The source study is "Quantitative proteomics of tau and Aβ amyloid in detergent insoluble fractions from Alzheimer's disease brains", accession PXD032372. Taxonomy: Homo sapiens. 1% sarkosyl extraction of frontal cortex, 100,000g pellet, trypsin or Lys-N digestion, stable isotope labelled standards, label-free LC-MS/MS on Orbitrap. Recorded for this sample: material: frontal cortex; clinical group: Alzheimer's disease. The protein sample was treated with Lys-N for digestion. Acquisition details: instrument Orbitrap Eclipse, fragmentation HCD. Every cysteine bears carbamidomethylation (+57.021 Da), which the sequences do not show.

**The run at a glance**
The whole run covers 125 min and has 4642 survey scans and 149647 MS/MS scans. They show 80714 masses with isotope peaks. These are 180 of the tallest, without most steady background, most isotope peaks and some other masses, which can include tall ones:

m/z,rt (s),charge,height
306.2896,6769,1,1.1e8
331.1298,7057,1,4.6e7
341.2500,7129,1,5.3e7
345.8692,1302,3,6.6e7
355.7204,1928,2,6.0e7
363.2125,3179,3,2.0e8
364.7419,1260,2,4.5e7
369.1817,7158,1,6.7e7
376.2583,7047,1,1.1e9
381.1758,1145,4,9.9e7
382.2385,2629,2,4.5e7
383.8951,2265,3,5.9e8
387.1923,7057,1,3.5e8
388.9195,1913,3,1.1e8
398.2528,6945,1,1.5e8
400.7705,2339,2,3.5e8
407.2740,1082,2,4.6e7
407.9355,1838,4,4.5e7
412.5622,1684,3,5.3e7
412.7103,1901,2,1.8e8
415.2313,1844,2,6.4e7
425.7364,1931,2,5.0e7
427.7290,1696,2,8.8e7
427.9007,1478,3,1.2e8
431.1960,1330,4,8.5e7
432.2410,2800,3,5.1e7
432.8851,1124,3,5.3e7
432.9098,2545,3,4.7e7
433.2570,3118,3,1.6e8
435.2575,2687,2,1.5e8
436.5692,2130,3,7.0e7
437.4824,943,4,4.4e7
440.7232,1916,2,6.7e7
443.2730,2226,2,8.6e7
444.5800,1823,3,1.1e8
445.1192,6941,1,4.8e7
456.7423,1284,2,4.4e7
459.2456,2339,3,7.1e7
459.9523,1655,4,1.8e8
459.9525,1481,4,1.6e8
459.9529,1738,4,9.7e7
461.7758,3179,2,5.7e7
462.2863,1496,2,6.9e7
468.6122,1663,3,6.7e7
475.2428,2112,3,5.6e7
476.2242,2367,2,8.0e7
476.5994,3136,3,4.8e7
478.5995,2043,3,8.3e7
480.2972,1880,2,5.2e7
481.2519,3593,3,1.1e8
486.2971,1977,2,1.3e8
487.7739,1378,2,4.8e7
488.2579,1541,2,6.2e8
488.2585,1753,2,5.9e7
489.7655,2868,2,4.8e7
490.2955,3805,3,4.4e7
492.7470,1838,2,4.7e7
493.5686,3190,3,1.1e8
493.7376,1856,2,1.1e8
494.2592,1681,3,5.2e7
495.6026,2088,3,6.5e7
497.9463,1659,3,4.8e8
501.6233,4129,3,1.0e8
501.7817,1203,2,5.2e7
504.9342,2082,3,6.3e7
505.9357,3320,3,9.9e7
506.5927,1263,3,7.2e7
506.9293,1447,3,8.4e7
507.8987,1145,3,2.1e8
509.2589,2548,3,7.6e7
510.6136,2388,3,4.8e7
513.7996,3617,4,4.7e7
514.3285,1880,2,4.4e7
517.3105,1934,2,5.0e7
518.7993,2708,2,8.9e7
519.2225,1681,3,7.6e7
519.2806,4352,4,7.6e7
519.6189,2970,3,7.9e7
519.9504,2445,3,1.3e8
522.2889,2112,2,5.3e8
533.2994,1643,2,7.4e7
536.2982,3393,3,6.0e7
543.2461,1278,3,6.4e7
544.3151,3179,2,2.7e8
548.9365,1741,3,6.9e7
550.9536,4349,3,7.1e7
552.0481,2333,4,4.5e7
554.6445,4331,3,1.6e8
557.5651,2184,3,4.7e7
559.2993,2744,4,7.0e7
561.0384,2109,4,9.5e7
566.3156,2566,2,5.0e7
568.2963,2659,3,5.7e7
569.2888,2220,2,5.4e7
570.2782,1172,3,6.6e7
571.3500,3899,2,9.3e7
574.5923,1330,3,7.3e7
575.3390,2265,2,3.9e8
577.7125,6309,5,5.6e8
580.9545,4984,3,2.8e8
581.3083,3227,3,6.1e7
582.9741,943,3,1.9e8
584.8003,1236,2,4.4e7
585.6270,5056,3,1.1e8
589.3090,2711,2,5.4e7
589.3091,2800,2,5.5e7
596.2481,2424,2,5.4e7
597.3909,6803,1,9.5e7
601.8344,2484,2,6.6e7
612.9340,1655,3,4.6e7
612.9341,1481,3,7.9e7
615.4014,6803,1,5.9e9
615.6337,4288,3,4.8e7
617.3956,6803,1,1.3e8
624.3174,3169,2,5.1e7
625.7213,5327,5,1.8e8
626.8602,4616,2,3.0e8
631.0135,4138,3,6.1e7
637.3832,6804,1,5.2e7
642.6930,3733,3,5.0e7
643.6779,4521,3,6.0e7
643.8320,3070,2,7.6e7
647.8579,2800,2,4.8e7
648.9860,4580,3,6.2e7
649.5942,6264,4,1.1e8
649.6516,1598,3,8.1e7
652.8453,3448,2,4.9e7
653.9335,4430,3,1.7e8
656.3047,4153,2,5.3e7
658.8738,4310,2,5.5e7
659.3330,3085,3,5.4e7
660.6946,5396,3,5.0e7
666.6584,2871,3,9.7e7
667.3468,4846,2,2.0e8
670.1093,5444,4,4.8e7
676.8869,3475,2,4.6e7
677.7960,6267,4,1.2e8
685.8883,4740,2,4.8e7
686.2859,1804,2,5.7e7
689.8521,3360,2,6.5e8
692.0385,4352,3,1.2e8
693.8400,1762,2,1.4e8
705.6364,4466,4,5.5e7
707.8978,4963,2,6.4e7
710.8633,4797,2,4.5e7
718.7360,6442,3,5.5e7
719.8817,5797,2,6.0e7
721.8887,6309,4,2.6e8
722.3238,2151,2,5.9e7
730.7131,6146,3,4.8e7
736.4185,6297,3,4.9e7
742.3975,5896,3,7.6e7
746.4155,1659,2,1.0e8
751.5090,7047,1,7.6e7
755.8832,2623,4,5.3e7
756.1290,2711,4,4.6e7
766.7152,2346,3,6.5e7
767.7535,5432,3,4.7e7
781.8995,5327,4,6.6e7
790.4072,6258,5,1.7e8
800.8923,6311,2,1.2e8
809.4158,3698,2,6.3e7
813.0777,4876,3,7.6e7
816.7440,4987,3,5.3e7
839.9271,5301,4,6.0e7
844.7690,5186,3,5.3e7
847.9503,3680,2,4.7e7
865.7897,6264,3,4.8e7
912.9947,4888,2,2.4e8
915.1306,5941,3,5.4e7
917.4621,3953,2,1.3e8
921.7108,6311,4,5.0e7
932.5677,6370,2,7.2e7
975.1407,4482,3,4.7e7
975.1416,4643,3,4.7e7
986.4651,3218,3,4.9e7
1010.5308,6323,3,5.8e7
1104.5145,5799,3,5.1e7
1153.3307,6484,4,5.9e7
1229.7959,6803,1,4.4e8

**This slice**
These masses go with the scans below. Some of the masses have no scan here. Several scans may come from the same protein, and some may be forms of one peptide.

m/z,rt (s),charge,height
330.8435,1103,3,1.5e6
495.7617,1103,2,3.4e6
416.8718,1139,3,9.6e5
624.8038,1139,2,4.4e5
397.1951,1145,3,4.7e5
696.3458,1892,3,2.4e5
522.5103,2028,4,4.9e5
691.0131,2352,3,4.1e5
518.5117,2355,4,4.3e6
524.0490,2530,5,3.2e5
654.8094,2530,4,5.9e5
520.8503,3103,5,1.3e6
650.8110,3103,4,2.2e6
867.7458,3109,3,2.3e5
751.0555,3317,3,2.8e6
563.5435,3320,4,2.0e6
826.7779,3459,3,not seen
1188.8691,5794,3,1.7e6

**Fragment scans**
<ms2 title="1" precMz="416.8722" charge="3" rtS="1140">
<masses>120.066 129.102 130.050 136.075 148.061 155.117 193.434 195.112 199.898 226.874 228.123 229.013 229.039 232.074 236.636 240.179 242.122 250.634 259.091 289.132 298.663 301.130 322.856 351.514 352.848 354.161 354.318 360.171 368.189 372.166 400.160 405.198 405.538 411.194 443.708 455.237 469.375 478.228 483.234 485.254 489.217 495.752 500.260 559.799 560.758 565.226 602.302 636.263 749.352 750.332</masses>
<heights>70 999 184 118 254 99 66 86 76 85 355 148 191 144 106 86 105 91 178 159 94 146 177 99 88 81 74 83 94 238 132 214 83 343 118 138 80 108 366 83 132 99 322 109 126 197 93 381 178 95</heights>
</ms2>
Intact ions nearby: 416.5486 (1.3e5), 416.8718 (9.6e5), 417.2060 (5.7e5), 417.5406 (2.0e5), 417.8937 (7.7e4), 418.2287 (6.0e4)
Fragment matches:
  148.061 y1
  405.198 y3
  565.226 y4
  636.263 y5
  749.352 y6
  443.708 y7(2+)
  560.758 y9(2+)
  500.260 b4
  250.634 b4(2+)
  130.050 y1-18
  259.091 y2-18
  483.234 b4-17
  242.122 b4-17(2+)
  298.663 b5-17(2+)
  411.194 precursor-17(3+)
  232.074 int(AC)
  289.132 int(CK)
  301.130 int(YH)
  360.171 int(ACK)
  372.166 int(AYH)
  485.254 int(AYHL)
  136.075 Y immonium
Candidate: KAYHLACKEE (0.99)
From: Protein kinase C and casein kinase substrate in neurons protein 1 (PACSIN1, Q9BY11)

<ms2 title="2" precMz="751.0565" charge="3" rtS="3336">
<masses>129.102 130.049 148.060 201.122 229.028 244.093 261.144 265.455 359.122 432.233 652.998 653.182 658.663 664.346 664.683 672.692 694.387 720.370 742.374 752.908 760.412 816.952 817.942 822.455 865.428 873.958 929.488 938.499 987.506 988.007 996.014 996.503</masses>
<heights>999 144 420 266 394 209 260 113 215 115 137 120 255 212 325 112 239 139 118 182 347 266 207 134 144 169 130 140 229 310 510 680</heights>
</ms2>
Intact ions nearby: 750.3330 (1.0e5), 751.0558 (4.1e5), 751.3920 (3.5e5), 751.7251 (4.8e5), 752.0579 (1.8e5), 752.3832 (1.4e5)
Fragment matches:
  148.060 y1
  261.144 y2
  694.387 b6
  760.412 b13(2+)
  816.952 b14(2+)
  938.499 b16(2+)
  996.014 b17(2+)
  130.049 y1-18
  929.488 b16-18(2+)
  987.506 b17-17(2+)
  359.122 int(NED)
  988.007 b17-17(2+)+i
Candidate: KVSELHQEVKNNLLNEDLE (0.90)
From: Protein kinase C and casein kinase substrate in neurons protein 1 (PACSIN1, Q9BY11)

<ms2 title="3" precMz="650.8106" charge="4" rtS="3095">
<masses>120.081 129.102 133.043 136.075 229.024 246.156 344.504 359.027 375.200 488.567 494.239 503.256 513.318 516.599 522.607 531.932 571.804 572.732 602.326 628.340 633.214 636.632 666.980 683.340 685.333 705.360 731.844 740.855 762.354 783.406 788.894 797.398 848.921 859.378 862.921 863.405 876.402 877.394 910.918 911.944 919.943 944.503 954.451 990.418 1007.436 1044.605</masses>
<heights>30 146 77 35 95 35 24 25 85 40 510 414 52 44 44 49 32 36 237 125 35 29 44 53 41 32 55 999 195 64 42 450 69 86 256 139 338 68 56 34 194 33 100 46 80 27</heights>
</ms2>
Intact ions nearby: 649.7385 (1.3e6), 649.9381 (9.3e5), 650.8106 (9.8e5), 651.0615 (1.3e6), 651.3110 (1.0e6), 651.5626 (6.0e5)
Fragment matches:
  246.156 y2
  375.200 y3
  503.256 y4
  602.326 y5
  762.354 y6
  876.402 y7
  1007.436 y8
  513.318 b4
  628.340 b5
  683.340 b11(2+)
  740.855 b12(2+)
  494.239 b12(3+)
  797.398 b13(2+)
  531.932 b13(3+)
  862.921 b14(2+)
  919.943 b15(2+)
  666.980 b16(3+)
  859.378 y7-17
  990.418 y8-17
  731.844 b12-18(2+)
  788.894 b13-17(2+)
  133.043 C(cam) immonium
Candidate: KRIDDGHRLCNDLMNCVQERA (0.99)
From: Protein kinase C and casein kinase substrate in neurons protein 1 (PACSIN1, Q9BY11)

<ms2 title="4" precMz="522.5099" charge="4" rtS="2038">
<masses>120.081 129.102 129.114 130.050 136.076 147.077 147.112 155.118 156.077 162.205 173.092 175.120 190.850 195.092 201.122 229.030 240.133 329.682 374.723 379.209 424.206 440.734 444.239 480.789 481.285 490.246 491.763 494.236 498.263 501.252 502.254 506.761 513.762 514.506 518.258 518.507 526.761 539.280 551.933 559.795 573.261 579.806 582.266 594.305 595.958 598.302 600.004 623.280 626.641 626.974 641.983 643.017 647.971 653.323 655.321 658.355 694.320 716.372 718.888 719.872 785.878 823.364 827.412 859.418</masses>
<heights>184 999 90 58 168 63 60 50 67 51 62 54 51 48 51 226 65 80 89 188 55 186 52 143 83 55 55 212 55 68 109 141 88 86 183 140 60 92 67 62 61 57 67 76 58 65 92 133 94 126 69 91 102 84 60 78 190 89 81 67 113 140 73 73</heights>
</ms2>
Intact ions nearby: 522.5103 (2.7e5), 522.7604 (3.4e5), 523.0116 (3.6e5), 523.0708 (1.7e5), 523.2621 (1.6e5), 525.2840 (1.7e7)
Fragment matches:
  175.120 y1
  379.209 y3
  494.236 y4
  623.280 y5
  694.320 y6
  823.364 y7
  526.761 y9(2+)
  655.321 y11(2+)
  785.878 y14(2+)
  573.261 y15(3+)
  582.266 y10-18(2+)
  240.133 b2-17
  120.081 b2-18(2+)
  559.795 b10-18(2+)
  518.258 precursor-17(4+)
  129.114 R immonium
  518.507 precursor-17(4+)+i
Candidate: KQIM[Oxidation]GGFKETKEAEDGFR (0.99)
From: Protein kinase C and casein kinase substrate in neurons protein 1 (PACSIN1, Q9BY11)

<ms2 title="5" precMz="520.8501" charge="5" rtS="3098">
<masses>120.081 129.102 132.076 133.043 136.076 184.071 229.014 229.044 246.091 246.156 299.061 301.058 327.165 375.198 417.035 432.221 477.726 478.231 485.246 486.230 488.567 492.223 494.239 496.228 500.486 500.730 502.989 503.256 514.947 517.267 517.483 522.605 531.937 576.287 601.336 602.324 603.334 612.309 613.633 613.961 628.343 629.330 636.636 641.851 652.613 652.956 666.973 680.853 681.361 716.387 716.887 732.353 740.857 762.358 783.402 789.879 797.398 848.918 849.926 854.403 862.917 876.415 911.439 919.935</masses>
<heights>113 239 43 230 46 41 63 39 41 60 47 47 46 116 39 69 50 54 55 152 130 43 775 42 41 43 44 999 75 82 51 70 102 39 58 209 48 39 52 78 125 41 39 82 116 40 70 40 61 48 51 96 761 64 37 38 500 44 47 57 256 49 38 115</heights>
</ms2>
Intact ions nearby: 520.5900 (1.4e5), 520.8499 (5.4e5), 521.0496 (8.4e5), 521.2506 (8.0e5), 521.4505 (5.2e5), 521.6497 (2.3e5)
The same neutral mass as scan 3, in a different charge state and at about the same time. The peaks in common include that scan's b14(2+), b15(2+), b16(3+), y2, y3, y4, y5 and y6.
Fragment matches:
  246.156 y2
  375.198 y3
  503.256 y4
  602.324 y5
  762.358 y6
  628.343 b5
  740.857 b12(2+)
  494.239 b12(3+)
  797.398 b13(2+)
  531.937 b13(3+)
  862.917 b14(2+)
  919.935 b15(2+)
  613.633 b15(3+)
  666.973 b16(3+)
  485.246 y4-18
  486.230 y4-17
  732.353 b12-17(2+)
  854.403 b14-17(2+)
  911.439 b15-17(2+)
  246.091 int(MN)
  133.043 C(cam) immonium
Candidate: KRIDDGHRLCNDLMNCVQERA (0.90)
From: Protein kinase C and casein kinase substrate in neurons protein 1 (PACSIN1, Q9BY11)

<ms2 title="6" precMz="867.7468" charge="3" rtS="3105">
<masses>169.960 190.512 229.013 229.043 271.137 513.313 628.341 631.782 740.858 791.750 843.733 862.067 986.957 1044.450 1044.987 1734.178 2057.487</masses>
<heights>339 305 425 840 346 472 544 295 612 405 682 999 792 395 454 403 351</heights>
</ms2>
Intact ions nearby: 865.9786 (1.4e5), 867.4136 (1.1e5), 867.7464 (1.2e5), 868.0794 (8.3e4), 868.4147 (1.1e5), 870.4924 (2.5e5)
Fragment matches:
  986.957 y16(2+)
  1044.450 y17(2+)
  513.313 b4
  628.341 b5
  740.858 b12(2+)
Candidate: KRIDDGHRLCNDLMNCVQERA picked at isotope +1 (0.60)
From: Protein kinase C and casein kinase substrate in neurons protein 1 (PACSIN1, Q9BY11), if the peptide is right

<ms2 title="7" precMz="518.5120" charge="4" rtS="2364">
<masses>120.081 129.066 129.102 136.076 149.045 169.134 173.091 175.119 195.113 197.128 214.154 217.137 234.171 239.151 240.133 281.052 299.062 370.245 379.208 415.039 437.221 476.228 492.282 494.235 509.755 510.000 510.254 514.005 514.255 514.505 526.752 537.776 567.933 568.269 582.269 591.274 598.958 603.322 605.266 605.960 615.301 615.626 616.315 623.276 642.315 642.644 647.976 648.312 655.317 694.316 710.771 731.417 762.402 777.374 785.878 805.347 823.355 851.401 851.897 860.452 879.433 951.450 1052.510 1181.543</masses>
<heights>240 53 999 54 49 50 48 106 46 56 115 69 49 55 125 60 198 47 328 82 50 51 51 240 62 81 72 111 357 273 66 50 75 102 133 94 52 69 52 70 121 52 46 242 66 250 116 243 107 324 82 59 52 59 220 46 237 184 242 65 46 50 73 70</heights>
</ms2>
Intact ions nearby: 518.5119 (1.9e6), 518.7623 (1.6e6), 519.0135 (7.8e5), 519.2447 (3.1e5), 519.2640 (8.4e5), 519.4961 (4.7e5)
Relative to scan 4, the neutral mass is about 15.99 Da lighter. Shared peaks include that scan's y3, y4, y5, y6, y7, y9(2+), y11(2+) and y14(2+). Shifted by that mass, divided by the ion's charge: that scan's y15(3+) to 567.933.
Fragment matches:
  175.119 y1
  379.208 y3
  494.235 y4
  623.276 y5
  694.316 y6
  823.355 y7
  951.450 y8
  476.228 y8(2+)
  1052.510 y9
  526.752 y9(2+)
  1181.543 y10
  591.274 y10(2+)
  655.317 y11(2+)
  437.221 y11(3+)
  785.878 y14(2+)
  851.401 y15(2+)
  567.933 y15(3+)
  648.312 y17(3+)
  370.245 b3
  762.402 b7
  605.266 y5-18
  805.347 y7-18
  582.269 y10-18(2+)
  777.374 y14-17(2+)
  239.151 b2-18
  240.133 b2-17
  120.081 b2-18(2+)
  514.005 precursor-18(4+)
  514.255 precursor-17(4+)
  514.505 precursor-17(4+)+i
  568.269 y15(3+)+i
  851.897 y15(2+)+i
Candidate: KQIMGGFKETKEAEDGFR (0.99)
From: Protein kinase C and casein kinase substrate in neurons protein 1 (PACSIN1, Q9BY11)

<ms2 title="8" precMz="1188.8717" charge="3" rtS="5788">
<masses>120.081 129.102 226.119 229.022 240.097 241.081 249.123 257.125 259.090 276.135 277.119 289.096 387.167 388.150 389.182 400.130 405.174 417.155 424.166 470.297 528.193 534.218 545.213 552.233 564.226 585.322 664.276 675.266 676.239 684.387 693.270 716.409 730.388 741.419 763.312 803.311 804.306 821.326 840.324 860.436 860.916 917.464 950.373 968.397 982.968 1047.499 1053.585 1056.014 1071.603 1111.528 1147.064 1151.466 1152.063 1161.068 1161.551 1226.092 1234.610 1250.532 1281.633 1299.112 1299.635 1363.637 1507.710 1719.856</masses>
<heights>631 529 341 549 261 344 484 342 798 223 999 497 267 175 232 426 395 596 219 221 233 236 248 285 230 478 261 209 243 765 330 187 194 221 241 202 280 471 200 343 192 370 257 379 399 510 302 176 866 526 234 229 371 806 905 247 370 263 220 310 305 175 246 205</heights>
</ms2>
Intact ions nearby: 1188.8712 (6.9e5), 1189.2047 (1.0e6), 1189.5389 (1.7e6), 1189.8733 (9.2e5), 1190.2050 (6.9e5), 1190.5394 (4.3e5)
Fragment matches:
  424.166 y3
  552.233 y4
  840.324 y6
  968.397 y7
  470.297 b4
  585.322 b5
  684.387 b6
  741.419 b7
  1071.603 b10
  730.388 b13(2+)
  1719.856 b15
  860.436 b15(2+)
  917.464 b16(2+)
  982.968 b17(2+)
  1047.499 b18(2+)
  1111.528 b19(2+)
  1161.068 b20(2+)
  1234.610 b21(2+)
  1299.112 b22(2+)
  259.090 y2-18
  534.218 y4-18
  950.373 y7-18
  1053.585 b10-18
  1152.063 b20-18(2+)
  1226.092 b21-17(2+)
  226.119 int(PQ)
  249.123 int(FE-28)
  257.125 int(QQ)
  276.135 int(QF)
  277.119 int(FE)
  289.096 int(QC)
  387.167 int(FEQ-18)
  389.182 int(PQY)
  405.174 int(FEQ)
  417.155 int(QCQ)
  545.213 int(QCQQ)
  564.226 int(CQQF)
  763.312 int(PQYMEN)
  120.081 F immonium
Candidate: KVLEDVGKTTPQYMENMEQVFEQCQQFEE (0.99)
From: Protein kinase C and casein kinase substrate in neurons protein 1 (PACSIN1, Q9BY11)

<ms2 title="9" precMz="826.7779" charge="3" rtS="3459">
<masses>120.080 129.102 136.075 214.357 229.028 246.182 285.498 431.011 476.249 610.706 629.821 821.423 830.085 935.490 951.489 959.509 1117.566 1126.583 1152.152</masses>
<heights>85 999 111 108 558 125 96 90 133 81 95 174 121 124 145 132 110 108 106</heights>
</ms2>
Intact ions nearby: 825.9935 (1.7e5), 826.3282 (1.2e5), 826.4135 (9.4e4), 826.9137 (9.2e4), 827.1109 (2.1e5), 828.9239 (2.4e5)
Fragment matches:
  246.182 y2
  959.509 y8
  951.489 b8
  476.249 b8(2+)
  1117.566 y19-17(2+)
Candidate: KVSELHQEVKNNLLNEDLEKV (0.60)
From: Protein kinase C and casein kinase substrate in neurons protein 1 (PACSIN1, Q9BY11), if the peptide is right

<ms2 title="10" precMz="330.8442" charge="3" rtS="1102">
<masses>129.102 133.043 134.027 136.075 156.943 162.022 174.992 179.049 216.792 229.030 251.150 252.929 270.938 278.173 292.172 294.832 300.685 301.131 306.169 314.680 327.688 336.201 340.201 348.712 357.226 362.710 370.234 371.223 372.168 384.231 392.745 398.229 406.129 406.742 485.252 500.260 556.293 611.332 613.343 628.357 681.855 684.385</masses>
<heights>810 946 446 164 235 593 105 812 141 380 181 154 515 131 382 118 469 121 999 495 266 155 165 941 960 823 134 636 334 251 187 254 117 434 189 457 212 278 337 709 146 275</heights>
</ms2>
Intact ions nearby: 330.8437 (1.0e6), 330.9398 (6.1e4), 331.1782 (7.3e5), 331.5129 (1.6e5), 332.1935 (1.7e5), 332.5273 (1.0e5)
Fragment matches:
  179.049 y1
  129.102 b2(2+)
  628.357 b5
  314.680 b5(2+)
  371.223 b6(2+)
  406.742 b7(2+)
  611.332 b5-17
  306.169 b5-17(2+)
  362.710 b6-17(2+)
  398.229 b7-17(2+)
  372.168 int(AYH)
  485.252 int(AYHL)
  500.260 int(KAYH)
  133.043 C(cam) immonium
  136.075 Y immonium
Candidate: KKAYHLAC (0.95)
From: Protein kinase C and casein kinase substrate in neurons protein 1 (PACSIN1, Q9BY11)

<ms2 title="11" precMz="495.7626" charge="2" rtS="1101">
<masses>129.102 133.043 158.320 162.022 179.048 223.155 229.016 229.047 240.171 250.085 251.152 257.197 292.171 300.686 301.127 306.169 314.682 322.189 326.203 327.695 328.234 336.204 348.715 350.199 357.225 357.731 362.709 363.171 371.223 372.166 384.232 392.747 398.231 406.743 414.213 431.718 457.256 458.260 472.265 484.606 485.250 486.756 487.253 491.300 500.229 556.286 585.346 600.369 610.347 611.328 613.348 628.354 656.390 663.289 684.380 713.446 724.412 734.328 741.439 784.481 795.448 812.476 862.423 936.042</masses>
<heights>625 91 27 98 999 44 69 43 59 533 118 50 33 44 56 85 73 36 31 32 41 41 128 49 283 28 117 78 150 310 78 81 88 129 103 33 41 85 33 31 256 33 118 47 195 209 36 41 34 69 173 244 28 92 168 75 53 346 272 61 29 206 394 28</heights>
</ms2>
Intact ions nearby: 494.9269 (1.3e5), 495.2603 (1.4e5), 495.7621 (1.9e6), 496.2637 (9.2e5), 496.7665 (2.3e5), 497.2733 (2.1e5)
The same neutral mass as scan 10, at another charge and at about the same time. Shared peaks include scan 10's b5, b5(2+), b6(2+), b7(2+) and y1.
Fragment matches:
  179.048 y1
  250.085 y2
  363.171 y3
  500.229 y4
  663.289 y5
  734.328 y6
  862.423 y7
  431.718 y7(2+)
  257.197 b2
  328.234 b3
  491.300 b4
  628.354 b5
  314.682 b5(2+)
  741.439 b6
  371.223 b6(2+)
  812.476 b7
  406.743 b7(2+)
  240.171 b2-17
  610.347 b5-18
  611.328 b5-17
  306.169 b5-17(2+)
  724.412 b6-17
  362.709 b6-17(2+)
  795.448 b7-17
  398.231 b7-17(2+)
  713.446 a6
  784.481 a7
  486.756 precursor-18(2+)
  487.253 precursor-17(2+)
  223.155 int(HL-28)
  251.152 int(HL)
  301.127 int(YH)
  322.189 int(HLA)
  372.166 int(AYH)
  414.213 int(YHL)
  485.250 int(AYHL)
  133.043 C(cam) immonium
Candidate: KKAYHLAC (0.99)
From: Protein kinase C and casein kinase substrate in neurons protein 1 (PACSIN1, Q9BY11)

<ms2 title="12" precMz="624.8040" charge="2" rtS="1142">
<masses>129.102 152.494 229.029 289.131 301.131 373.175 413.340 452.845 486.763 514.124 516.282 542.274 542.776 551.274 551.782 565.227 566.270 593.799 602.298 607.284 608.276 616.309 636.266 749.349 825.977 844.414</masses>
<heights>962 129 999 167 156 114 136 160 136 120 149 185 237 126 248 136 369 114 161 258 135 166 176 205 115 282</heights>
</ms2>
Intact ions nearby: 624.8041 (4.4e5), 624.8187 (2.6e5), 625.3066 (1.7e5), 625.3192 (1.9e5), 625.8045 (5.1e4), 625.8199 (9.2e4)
Same neutral mass as scan 1, at another charge and at about the same time. Shared peaks include scan 1's y4, y5 and y6.
Fragment matches:
  565.227 y4
  636.266 y5
  749.349 y6
  844.414 b7
  486.763 b8(2+)
  551.274 b9(2+)
  542.274 b9-18(2+)
  542.776 b9-18(2+)+i
Candidate: KAYHLACKEE (0.99)
From: Protein kinase C and casein kinase substrate in neurons protein 1 (PACSIN1, Q9BY11)

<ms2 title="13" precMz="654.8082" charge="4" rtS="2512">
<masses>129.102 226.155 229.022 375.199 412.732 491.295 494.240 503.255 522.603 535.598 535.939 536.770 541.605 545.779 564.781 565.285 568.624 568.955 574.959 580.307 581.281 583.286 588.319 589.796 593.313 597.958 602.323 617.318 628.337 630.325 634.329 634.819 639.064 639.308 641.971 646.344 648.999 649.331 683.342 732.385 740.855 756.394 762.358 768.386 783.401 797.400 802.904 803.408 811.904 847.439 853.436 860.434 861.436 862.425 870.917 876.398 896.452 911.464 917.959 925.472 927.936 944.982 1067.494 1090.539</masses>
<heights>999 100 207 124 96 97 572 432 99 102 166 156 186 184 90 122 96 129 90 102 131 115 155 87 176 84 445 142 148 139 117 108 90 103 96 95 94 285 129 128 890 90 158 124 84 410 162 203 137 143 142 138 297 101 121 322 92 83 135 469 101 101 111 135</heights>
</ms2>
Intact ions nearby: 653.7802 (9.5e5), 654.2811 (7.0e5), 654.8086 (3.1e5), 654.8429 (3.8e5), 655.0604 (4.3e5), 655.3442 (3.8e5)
Against scan 5, this peptide measures about 15.99 Da heavier. Shared peaks include that scan's b5, b12(2+), b12(3+), b13(2+), y3, y4, y5 and y6. Shifted by that mass, divided by the ion's charge: that scan's b14(2+) to 870.917, b15(2+) to 927.936.
Fragment matches:
  375.199 y3
  503.255 y4
  602.323 y5
  762.358 y6
  876.398 y7
  628.337 b5
  683.342 b11(2+)
  740.855 b12(2+)
  494.240 b12(3+)
  797.400 b13(2+)
  870.917 b14(2+)
  927.936 b15(2+)
  617.318 b10-18(2+)
Candidate: KRIDDGHRLCNDLM[Oxidation]NCVQERA (0.90)
From: Protein kinase C and casein kinase substrate in neurons protein 1 (PACSIN1, Q9BY11)

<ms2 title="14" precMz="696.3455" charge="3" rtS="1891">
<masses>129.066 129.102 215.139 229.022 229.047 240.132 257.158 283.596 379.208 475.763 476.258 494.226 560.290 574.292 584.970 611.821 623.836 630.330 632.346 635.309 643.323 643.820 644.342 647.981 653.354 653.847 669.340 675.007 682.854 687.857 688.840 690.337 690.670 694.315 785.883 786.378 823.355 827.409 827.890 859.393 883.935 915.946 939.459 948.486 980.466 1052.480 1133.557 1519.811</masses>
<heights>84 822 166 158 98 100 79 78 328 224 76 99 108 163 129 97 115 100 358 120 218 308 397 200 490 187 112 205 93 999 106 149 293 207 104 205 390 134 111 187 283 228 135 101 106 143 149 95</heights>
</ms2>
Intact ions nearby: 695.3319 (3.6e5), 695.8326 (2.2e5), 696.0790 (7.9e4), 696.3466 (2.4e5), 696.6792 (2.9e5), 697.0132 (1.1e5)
The same neutral mass as scan 4, in a different charge state, but 2 min earlier. Recurring here: scan 4's y3, y4, y6, y7 and y14(2+).
Fragment matches:
  379.208 y3
  494.226 y4
  694.315 y6
  823.355 y7
  1052.480 y9
  785.883 y14(2+)
  859.393 y15(2+)
  915.946 y16(2+)
  257.158 b2
  574.292 b5
  883.935 y16-64(2+)
  240.132 b2-17
  560.290 b10-17(2+)
  623.836 b11-18(2+)
  688.840 b12-17(2+)
  675.007 precursor-64(3+)
  690.337 precursor-18(3+)
  690.670 precursor-17(3+)
Candidate: KQIM[Oxidation]GGFKETKEAEDGFR (0.99)
From: Protein kinase C and casein kinase substrate in neurons protein 1 (PACSIN1, Q9BY11)

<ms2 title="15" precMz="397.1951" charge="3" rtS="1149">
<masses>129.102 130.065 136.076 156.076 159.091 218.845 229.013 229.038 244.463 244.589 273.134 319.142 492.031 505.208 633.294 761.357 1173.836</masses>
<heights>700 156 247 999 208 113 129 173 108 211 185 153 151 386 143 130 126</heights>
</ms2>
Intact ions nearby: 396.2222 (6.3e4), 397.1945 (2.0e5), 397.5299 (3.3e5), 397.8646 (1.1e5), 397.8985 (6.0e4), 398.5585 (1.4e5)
Fragment matches:
  156.076 y1
  319.142 y2
  505.208 y4
  633.294 y5
  761.357 y6
  136.076 Y immonium
  159.091 W immonium
Candidate: KNWQKDAYH (0.98)
From: Protein kinase C and casein kinase substrate in neurons protein 1 (PACSIN1, Q9BY11)

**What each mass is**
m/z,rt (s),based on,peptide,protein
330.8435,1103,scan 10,KKAYHLAC,PACSIN1
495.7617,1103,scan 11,KKAYHLAC,PACSIN1
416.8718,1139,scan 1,KAYHLACKEE,PACSIN1
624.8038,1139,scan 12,KAYHLACKEE,PACSIN1
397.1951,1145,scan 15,KNWQKDAYH,PACSIN1
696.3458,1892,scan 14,KQIM[Oxidation]GGFKETKEAEDGFR,PACSIN1
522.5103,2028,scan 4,KQIM[Oxidation]GGFKETKEAEDGFR,PACSIN1
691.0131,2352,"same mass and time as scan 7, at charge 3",KQIMGGFKETKEAEDGFR,PACSIN1
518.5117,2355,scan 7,KQIMGGFKETKEAEDGFR,PACSIN1
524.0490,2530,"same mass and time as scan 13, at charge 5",KRIDDGHRLCNDLM[Oxidation]NCVQERA,PACSIN1
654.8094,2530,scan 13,KRIDDGHRLCNDLM[Oxidation]NCVQERA,PACSIN1
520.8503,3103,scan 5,KRIDDGHRLCNDLMNCVQERA,PACSIN1
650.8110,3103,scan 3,KRIDDGHRLCNDLMNCVQERA,PACSIN1
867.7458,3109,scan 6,KRIDDGHRLCNDLMNCVQERA picked at isotope +1 (uncertain),"PACSIN1, if the peptide is right"
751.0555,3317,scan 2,KVSELHQEVKNNLLNEDLE,PACSIN1
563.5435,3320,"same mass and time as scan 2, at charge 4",KVSELHQEVKNNLLNEDLE,PACSIN1
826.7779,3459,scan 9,KVSELHQEVKNNLLNEDLEKV (uncertain),"PACSIN1, if the peptide is right"
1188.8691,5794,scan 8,KVLEDVGKTTPQYMENMEQVFEQCQQFEE,PACSIN1

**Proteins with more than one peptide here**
- Scans 1, 2, 3, 4, 5, 7, 8, 10, 11, 12, 13, 14 and 15: 7 peptides of Protein kinase C and casein kinase substrate in neurons protein 1 (PACSIN1, Q9BY11). These scans cover residues 30-50, 93-111, 114-140, 157-167 and 211-239 of its 444 residues. Scans 6 and 9 may belong here too.